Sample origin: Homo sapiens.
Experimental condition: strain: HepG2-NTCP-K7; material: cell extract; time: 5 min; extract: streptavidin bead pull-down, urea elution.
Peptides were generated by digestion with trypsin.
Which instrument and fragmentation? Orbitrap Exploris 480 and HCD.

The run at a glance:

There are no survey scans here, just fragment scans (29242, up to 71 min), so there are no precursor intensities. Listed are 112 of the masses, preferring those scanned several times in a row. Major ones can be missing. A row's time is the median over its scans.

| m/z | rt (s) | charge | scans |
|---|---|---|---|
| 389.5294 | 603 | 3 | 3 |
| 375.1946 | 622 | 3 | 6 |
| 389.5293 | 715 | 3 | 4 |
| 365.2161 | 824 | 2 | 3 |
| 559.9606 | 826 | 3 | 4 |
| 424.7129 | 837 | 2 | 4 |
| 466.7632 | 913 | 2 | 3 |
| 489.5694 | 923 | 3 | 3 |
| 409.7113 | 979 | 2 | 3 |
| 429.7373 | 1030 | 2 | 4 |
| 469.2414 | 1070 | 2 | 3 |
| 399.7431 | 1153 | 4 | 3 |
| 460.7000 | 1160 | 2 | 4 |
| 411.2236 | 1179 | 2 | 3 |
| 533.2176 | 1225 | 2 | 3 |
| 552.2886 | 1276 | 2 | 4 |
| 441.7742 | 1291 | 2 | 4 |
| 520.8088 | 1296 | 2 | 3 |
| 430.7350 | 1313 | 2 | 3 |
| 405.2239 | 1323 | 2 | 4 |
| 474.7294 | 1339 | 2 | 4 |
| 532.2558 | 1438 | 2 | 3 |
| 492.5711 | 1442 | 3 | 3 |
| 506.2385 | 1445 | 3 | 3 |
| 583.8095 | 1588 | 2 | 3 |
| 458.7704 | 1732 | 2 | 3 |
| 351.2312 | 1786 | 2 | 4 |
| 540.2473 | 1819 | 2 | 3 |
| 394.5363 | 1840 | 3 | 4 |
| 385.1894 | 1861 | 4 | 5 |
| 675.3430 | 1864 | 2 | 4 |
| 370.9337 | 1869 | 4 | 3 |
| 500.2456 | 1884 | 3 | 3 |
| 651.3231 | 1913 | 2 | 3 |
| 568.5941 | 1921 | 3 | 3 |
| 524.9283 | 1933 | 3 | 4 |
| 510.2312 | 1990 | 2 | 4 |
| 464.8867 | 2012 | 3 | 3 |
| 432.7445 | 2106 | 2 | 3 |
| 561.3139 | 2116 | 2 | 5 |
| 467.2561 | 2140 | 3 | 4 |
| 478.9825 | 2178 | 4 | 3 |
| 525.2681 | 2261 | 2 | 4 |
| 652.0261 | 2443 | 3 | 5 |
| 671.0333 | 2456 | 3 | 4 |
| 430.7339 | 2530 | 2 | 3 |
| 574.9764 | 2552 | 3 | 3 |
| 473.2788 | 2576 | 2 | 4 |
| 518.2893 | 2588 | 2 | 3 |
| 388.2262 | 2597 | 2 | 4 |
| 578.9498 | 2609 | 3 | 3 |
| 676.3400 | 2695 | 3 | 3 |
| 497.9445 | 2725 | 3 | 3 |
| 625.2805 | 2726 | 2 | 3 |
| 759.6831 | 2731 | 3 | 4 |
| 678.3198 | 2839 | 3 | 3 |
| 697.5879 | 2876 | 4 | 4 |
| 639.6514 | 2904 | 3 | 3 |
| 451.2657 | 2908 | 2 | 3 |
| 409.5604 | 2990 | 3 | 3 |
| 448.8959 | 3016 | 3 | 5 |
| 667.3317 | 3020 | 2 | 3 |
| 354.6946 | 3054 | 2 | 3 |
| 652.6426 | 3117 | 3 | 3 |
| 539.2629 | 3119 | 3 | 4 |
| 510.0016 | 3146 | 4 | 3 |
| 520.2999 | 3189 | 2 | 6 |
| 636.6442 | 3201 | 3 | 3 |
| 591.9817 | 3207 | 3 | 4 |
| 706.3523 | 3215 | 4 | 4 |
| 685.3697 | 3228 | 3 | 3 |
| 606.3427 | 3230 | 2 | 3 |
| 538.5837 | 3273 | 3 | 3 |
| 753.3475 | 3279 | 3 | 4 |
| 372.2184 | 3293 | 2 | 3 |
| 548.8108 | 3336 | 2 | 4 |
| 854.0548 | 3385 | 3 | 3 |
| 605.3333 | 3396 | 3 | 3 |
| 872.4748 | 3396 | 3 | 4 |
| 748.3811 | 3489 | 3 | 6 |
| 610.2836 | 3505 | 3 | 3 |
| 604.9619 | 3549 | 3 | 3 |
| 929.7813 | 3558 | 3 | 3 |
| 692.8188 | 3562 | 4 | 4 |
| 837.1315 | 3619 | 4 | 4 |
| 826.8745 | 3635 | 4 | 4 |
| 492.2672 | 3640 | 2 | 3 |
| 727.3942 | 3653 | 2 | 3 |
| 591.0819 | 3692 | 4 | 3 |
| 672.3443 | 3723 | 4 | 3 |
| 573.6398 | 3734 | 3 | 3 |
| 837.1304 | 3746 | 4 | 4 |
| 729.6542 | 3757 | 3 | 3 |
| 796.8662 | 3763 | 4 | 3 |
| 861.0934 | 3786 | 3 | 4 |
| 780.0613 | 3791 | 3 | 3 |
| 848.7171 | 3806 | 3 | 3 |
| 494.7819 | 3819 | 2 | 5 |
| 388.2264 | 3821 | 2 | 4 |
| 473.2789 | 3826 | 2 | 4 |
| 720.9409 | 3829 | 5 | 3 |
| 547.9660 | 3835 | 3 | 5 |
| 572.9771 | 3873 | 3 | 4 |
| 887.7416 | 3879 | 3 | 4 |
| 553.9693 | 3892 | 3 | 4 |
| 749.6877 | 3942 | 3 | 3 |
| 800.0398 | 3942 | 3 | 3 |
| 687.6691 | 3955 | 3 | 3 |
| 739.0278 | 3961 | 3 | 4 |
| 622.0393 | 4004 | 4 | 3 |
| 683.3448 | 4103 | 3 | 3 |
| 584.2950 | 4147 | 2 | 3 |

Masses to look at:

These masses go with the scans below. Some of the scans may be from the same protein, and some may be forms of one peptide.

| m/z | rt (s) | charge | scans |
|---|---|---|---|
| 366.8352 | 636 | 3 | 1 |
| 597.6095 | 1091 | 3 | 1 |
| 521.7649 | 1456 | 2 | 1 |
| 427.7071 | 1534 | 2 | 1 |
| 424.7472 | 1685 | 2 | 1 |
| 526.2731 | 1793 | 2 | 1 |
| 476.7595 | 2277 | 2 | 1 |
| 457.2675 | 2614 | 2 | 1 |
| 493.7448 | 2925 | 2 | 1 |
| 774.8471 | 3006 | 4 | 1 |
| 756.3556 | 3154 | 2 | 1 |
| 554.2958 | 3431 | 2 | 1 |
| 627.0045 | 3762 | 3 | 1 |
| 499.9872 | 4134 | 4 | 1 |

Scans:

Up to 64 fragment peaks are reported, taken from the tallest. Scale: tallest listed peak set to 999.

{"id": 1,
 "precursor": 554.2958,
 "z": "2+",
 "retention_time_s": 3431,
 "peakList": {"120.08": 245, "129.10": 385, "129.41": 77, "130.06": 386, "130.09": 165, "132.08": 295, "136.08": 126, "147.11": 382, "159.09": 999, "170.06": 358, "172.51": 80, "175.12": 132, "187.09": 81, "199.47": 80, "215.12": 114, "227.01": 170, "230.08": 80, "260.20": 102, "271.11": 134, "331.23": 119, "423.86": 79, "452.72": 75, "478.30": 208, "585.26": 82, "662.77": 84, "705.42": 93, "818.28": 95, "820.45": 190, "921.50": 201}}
Possible peptides:
- WTDNIFAIK | 99%
Source protein: Meiotic nuclear division protein 1 homolog (MND1, Q9BWT6)
Ions assigned:
mz,ion
120.08,imm. F
129.10,y1-H2O+
130.09,y1-NH3+
147.11,y1+
159.09,imm. W
230.08,internal DN
260.20,y2+
331.23,y3+
478.30,y4+
705.42,y6+
820.45,y7+
921.50,y8+

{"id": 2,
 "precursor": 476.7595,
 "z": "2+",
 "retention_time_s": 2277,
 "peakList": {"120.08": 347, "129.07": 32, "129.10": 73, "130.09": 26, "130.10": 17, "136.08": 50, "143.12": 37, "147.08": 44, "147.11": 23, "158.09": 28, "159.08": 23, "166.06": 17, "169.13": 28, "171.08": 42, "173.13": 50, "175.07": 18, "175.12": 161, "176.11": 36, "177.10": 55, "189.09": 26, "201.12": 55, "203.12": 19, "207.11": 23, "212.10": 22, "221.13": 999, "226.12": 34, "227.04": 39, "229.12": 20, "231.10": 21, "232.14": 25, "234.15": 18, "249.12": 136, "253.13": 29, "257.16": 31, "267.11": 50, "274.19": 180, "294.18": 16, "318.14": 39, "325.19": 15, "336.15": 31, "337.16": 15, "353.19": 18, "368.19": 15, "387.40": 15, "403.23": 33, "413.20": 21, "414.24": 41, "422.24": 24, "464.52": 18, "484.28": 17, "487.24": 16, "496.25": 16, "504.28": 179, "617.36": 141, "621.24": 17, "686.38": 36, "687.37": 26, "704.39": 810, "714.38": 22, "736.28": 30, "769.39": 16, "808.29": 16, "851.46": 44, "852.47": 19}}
Possible peptides:
- TFSLTEVR | 99%
Source protein: Chromosome-associated kinesin KIF4A (KIF4A, O95239)
Ions assigned:
mz,ion
120.08,imm. F
158.09,y1-NH3+
173.13,internal SL-CO
175.12,y1+
201.12,internal SL
221.13,a2+
229.12,internal EV
231.10,internal TE
249.12,b2+
257.16,y2-NH3+
274.19,y2+
318.14,b3-H2O+
336.15,b3+
403.23,y3+
504.28,y4+
617.36,y5+
686.38,y6-H2O+
704.39,y6+
851.46,y7+

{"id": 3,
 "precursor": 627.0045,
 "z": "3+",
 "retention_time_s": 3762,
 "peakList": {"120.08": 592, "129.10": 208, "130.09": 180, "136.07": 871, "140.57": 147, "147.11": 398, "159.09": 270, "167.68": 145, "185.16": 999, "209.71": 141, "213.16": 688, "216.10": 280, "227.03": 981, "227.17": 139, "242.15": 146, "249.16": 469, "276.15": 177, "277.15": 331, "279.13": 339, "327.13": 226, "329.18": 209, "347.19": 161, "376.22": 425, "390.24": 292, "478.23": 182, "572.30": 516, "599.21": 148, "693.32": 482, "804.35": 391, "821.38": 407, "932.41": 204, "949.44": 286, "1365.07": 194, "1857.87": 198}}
Possible peptides:
- VLYLLSQLQQSQMAEK | 99%
Source protein: Chromosome-associated kinesin KIF4A (KIF4A, O95239)
Ions assigned:
mz,ion
129.10,y1-H2O+
130.09,y1-NH3+
136.07,imm. Y
147.11,y1+
185.16,a2+
213.16,b2+
216.10,internal SQ
242.15,internal QL
249.16,internal LY-CO
276.15,y2+
277.15,internal LY
329.18,y3-H2O+
347.19,y3+
376.22,b3+
390.24,internal LYL
478.23,y4+
693.32,y6+
804.35,y7-NH3+
821.38,y7+
932.41,y8-NH3+
949.44,y8+

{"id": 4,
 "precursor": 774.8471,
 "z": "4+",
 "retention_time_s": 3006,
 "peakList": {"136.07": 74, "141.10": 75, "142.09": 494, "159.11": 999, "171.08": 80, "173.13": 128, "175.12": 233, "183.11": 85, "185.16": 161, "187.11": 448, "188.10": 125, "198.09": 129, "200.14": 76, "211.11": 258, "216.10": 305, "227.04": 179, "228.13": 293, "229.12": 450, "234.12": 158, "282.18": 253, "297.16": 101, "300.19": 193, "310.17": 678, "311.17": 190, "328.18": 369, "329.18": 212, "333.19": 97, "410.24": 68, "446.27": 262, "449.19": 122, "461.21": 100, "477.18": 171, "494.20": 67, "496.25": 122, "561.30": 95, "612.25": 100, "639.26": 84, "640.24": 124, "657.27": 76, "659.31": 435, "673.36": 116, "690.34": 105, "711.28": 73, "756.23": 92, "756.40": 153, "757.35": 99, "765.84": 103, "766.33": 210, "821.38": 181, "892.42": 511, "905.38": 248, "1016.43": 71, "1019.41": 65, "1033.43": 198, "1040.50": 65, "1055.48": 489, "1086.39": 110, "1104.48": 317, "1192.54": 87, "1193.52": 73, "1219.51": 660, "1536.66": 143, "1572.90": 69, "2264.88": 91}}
Possible peptides: no confident match

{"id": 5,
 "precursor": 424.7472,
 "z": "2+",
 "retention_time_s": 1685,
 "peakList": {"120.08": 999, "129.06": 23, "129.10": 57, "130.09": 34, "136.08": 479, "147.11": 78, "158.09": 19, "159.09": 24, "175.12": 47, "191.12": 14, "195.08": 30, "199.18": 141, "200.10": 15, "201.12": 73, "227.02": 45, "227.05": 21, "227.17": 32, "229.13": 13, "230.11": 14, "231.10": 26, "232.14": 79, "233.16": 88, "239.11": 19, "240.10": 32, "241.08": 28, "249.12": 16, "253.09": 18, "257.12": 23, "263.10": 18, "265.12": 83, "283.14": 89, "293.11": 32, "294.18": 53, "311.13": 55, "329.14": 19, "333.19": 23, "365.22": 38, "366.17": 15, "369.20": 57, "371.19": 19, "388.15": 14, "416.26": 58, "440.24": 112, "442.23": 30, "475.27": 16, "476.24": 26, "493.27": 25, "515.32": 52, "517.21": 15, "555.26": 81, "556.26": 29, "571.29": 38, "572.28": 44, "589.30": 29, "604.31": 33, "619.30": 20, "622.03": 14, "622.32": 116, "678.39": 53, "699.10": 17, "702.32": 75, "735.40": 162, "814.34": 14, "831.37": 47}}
Possible peptides:
- ILEQAFK | 99%
Source protein: Proline and serine-rich protein 1 (PROSER1, Q86XN7)
Ions assigned:
mz,ion
120.08,imm. F
129.10,y1-H2O+
130.09,y1-NH3+
147.11,y1+
199.18,a2+
200.10,internal QA
227.17,b2+
294.18,y2+
311.13,internal EQA-H2O
329.14,internal EQA
365.22,y3+
371.19,internal LEQ
493.27,y4+
604.31,y5-H2O+
622.32,y5+
735.40,y6+
Probably mixed in: FYEEFDAHGR (3+, m/z 424.19): y1+ 175.12, y2+ 232.14, y3+ 369.20, y4+ 440.24, y5+ 555.26, y6+ 702.32, y7+ 831.37

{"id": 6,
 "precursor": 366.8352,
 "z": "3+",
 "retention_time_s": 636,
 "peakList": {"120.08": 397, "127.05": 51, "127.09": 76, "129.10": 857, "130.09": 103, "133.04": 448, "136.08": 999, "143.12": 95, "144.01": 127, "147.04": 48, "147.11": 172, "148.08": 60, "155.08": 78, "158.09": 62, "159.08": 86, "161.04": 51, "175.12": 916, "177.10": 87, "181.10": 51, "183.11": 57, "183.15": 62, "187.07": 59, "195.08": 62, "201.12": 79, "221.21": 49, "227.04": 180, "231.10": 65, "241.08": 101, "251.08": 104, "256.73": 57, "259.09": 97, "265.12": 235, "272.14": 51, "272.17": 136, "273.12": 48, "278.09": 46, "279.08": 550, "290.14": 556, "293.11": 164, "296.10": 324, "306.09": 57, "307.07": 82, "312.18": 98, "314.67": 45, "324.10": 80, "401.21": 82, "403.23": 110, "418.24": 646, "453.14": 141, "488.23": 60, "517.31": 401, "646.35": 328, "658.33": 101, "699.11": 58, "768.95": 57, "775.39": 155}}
Possible peptides:
- C(+57.02)YEEVKDR | 99%
Source protein: Cofilin-1 (CFL1, P23528)
Ions assigned:
mz,ion
133.04,a1+
136.08,imm. Y
158.09,y1-NH3+
175.12,y1+
231.10,internal EE-CO
241.08,internal EE-H2O
259.09,internal EE
265.12,internal YE-CO
272.14,y2-H2O+
273.12,y2-NH3+
290.14,y2+
293.11,internal YE
296.10,a2+
306.09,b2-H2O+
314.67,y5-H2O++
324.10,b2+
401.21,y3-NH3+
418.24,y3+
453.14,b3+
517.31,y4+
646.35,y5+
775.39,y6+

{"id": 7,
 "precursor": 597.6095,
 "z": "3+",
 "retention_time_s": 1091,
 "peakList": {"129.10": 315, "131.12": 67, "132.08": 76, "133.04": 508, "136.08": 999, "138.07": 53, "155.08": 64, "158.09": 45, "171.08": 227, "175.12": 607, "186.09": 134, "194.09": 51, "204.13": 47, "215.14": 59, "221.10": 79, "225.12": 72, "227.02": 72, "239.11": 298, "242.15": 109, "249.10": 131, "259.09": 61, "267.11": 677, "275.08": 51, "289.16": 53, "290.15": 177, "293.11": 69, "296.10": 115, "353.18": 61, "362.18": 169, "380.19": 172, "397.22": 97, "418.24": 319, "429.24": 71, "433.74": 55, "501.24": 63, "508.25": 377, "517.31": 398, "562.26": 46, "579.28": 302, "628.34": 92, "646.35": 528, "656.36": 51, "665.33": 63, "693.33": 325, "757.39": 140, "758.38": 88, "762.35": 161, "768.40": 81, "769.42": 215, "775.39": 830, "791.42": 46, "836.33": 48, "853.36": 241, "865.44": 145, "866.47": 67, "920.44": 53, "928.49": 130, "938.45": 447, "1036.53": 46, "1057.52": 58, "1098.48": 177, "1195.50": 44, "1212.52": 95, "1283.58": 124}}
Relative to scan 6, the neutral mass is about 692.32 Da heavier. Shared peaks include that scan's y1+, y2+, y3+, y4+, y5+ and y6+.
Possible peptides:
- HELQANC(+57.02)YEEVKDR | 99%
Source protein: Cofilin-1 (CFL1, P23528)
Ions assigned:
mz,ion
133.04,imm. C(cam)
136.08,imm. Y
158.09,y1-NH3+
175.12,y1+
186.09,internal AN
239.11,a2+
242.15,internal LQ
249.10,b2-H2O+
259.09,internal EE
267.11,b2+
275.08,internal NC(+57.02)
290.15,y2+
293.11,internal YE
362.18,b3-H2O+
380.19,b3+
418.24,y3+
508.25,b4+
517.31,y4+
562.26,b5-NH3+
579.28,b5+
628.34,y5-H2O+
646.35,y5+
665.33,a6+
693.33,b6+
757.39,y6-H2O+
775.39,y6+
836.33,b7-NH3+
853.36,b7+
920.44,y7-H2O+
938.45,y7+
1098.48,y8+
1195.50,y9-NH3+
1212.52,y9+

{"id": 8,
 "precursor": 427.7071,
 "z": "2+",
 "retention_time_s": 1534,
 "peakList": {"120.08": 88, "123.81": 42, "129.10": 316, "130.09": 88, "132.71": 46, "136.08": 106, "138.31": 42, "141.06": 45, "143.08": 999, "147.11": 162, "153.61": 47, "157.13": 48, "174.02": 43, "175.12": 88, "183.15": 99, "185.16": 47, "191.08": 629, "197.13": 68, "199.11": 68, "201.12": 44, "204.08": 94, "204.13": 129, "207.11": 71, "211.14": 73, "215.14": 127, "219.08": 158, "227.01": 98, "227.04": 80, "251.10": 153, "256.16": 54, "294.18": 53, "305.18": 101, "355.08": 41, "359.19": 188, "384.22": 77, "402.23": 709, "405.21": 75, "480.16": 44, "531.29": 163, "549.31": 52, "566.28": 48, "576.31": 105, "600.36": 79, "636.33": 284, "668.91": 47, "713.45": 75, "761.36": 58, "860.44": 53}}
Possible peptides:
- SMSFPTGK | 99%
Source protein: Exosome complex component 10 (EXOSC10, Q01780)
Ions assigned:
mz,ion
120.08,imm. F
129.10,y1-H2O+
130.09,y1-NH3+
147.11,y1+
191.08,a2+
199.11,internal PT
204.13,y2+
219.08,b2+
305.18,y3+
384.22,y4-H2O+
402.23,y4+
531.29,y5-H2O+
549.31,y5+
636.33,y6+

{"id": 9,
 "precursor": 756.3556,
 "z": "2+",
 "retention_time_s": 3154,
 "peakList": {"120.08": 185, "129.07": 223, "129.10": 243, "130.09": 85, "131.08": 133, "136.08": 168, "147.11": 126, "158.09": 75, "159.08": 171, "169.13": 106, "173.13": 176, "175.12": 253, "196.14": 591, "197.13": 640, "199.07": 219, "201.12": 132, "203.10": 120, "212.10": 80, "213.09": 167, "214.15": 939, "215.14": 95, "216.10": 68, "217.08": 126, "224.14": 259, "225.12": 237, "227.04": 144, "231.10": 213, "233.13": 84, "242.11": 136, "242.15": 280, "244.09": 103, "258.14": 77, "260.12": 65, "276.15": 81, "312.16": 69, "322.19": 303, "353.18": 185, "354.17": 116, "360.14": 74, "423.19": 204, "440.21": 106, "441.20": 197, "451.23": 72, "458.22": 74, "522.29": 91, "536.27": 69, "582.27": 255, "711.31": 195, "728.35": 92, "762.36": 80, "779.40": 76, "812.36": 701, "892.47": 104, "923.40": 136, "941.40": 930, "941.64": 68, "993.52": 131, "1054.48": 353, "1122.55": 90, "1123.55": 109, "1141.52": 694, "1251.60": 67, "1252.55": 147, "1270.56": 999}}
Possible peptides:
- QIESLETEMEFR | 99%
Source protein: Chromosome-associated kinesin KIF4A (KIF4A, O95239)
Ions assigned:
mz,ion
120.08,imm. F
158.09,y1-NH3+
173.13,internal SL-CO
175.12,y1+
199.07,internal ES-H2O
201.12,internal SL
203.10,internal ET-CO
213.09,internal ET-H2O
214.15,a2+
217.08,internal ES
224.14,b2-H2O+
225.12,b2-NH3+
231.10,internal ET
242.15,b2+
322.19,y2+
353.18,b3-H2O+
354.17,b3-NH3+
360.14,internal ETE
440.21,b4-H2O+
441.20,b4-NH3+
451.23,y3+
458.22,b4+
582.27,y4+
711.31,y5+
812.36,y6+
923.40,y7-H2O+
941.40,y7+
1054.48,y8+
1141.52,y9+
1252.55,y10-H2O+
1270.56,y10+

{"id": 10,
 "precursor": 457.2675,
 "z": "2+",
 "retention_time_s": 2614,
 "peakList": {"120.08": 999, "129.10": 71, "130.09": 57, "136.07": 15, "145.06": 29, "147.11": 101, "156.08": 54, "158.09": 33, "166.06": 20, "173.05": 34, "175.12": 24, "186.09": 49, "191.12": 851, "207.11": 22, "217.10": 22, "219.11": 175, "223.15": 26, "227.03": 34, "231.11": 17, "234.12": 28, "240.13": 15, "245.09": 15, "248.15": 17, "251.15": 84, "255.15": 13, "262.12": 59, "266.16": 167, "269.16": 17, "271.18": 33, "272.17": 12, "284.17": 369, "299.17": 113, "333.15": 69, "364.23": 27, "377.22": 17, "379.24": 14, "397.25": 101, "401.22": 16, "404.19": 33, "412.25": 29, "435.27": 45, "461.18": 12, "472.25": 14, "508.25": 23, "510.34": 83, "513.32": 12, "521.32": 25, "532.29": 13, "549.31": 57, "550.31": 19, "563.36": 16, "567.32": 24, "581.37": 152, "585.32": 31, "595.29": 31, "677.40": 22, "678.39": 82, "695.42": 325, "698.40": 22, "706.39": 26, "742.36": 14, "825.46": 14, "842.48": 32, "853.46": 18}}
Possible peptides:
- QM(+15.99)KIIHK | 65%
Source protein: Guanine nucleotide-binding protein G(t) subunit alpha-3 (GNAT3, A8MTJ3), if the peptide is right
Ions assigned:
mz,ion
129.10,y1-H2O+
130.09,y1-NH3+
147.11,y1+
266.16,y2-H2O+
284.17,y2+
379.24,y3-H2O+
397.25,y3+
404.19,b3+
510.34,y4+

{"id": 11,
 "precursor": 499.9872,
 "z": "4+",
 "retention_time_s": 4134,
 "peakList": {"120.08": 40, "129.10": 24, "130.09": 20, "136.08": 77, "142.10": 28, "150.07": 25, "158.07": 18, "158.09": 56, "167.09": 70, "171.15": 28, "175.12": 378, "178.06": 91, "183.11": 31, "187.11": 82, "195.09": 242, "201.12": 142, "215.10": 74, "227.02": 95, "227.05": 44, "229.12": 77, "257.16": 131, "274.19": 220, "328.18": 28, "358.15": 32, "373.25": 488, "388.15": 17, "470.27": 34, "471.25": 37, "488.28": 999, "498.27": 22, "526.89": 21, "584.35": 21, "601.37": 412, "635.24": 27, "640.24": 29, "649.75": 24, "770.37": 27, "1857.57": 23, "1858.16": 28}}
Possible peptides: no peptide assigned

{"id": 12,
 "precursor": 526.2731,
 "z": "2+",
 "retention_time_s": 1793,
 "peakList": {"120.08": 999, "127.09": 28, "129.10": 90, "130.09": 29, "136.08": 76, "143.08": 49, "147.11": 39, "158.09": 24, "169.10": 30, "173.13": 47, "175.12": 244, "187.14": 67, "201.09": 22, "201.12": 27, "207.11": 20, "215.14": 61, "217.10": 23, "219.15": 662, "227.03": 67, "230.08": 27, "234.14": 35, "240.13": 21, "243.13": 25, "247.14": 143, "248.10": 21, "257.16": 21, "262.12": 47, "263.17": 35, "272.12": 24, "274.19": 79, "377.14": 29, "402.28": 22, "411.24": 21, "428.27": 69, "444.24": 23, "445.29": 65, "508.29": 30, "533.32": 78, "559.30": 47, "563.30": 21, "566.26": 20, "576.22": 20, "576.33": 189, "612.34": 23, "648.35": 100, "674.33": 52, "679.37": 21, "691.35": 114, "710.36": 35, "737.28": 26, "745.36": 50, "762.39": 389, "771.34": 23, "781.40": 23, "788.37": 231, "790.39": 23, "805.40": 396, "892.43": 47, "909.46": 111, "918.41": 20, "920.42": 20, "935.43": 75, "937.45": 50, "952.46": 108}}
Possible peptides:
- VFNDMK(+43.01)VR | 90%
Source protein: Cofilin-1 (CFL1, P23528) (or a close relative)
Ions assigned:
mz,ion
120.08,imm. F
158.09,y1-NH3+
175.12,y1+
219.15,a2+
230.08,internal ND
247.14,b2+
257.16,y2-NH3+
262.12,internal FN
274.19,y2+
377.14,internal FND
445.29,y3+
559.30,y4-NH3+
576.33,y4+
674.33,y5-NH3+
691.35,y5+
788.37,y6-NH3+
805.40,y6+
935.43,y7-NH3+
952.46,y7+

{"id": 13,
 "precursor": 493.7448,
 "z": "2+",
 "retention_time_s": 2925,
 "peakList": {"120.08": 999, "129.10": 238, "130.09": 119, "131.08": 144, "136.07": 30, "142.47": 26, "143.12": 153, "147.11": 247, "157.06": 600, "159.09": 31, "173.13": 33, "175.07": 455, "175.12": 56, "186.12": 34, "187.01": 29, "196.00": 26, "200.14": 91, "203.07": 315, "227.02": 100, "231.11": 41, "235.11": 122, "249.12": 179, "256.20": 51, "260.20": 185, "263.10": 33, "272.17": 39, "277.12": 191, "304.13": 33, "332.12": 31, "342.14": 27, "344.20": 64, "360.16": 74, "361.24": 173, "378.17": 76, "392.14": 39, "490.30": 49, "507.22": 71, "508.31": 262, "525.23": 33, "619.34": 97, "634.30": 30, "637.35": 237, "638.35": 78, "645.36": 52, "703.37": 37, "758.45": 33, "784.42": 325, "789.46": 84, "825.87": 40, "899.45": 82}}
Possible peptides:
- SDFEFTLK | 99%
Source protein: Chromosome-associated kinesin KIF4A (KIF4A, O95239) (or a close relative)
Ions assigned:
mz,ion
120.08,imm. F
129.10,y1-H2O+
130.09,y1-NH3+
147.11,y1+
175.07,a2+
203.07,b2+
231.11,internal FT-H2O
235.11,internal DF-CO
249.12,internal FT
260.20,y2+
263.10,internal DF
277.12,internal FE
332.12,b3-H2O+
360.16,internal EFT-H2O
361.24,y3+
378.17,internal EFT
392.14,internal DFE
508.31,y4+
525.23,internal FEFT
619.34,y5-H2O+
637.35,y5+
784.42,y6+
899.45,y7+

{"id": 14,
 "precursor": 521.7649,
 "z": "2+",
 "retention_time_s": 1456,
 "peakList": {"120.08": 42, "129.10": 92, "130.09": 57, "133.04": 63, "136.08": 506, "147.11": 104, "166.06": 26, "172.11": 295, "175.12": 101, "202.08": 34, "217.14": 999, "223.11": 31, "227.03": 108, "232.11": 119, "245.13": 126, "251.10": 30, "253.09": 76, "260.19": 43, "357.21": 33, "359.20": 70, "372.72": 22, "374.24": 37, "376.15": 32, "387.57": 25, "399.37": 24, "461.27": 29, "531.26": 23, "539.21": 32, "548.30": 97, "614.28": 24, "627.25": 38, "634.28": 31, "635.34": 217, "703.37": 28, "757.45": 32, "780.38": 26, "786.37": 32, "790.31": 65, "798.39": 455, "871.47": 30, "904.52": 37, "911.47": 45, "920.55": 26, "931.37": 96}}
Possible peptides:
- MIYSSSNLK | 99%
Source protein: RNA-binding protein 27 (RBM27, Q9P2N5)
Ions assigned:
mz,ion
129.10,y1-H2O+
130.09,y1-NH3+
136.08,imm. Y
147.11,y1+
202.08,internal SN
217.14,a2+
223.11,internal YS-CO
245.13,b2+
251.10,internal YS
260.19,y2+
357.21,y3-NH3+
374.24,y3+
376.15,internal SSSN
461.27,y4+
548.30,y5+
635.34,y6+
780.38,y7-H2O+
798.39,y7+
911.47,y8+

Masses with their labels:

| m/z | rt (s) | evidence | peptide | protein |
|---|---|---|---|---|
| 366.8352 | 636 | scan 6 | C(+57.02)YEEVKDR | CFL1 |
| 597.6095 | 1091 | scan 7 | HELQANC(+57.02)YEEVKDR | CFL1 |
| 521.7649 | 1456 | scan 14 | MIYSSSNLK | RBM27 |
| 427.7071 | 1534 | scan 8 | SMSFPTGK | EXOSC10 |
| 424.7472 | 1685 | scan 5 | ILEQAFK | PROSER1 |
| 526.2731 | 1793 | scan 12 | VFNDMK(+43.01)VR | CFL1 (or a close relative) |
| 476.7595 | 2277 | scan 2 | TFSLTEVR | KIF4A |
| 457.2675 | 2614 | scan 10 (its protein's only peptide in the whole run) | QM(+15.99)KIIHK (uncertain) | GNAT3, if the peptide is right (rests on one peptide) |
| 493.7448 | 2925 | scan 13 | SDFEFTLK | KIF4A (or a close relative) |
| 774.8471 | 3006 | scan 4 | unknown | - |
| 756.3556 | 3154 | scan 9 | QIESLETEMEFR | KIF4A |
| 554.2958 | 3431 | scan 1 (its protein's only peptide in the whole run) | WTDNIFAIK | MND1 (rests on one peptide) |
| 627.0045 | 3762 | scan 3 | VLYLLSQLQQSQMAEK | KIF4A |
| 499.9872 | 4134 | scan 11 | unknown | - |

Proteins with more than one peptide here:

- Scans 2, 3, 9 and 13: 4 peptides of Chromosome-associated kinesin KIF4A (KIF4A, O95239). These scans cover residues 130-137, 799-806, 819-830 and 931-946 of its 1232 residues. 1 of the peptides could also come from a close relative.
- Scans 6, 7 and 12: 3 peptides of Cofilin-1 (CFL1, P23528). These scans cover residues 14-21 and 133-146 of its 166 residues. 1 of the peptides could also come from a close relative.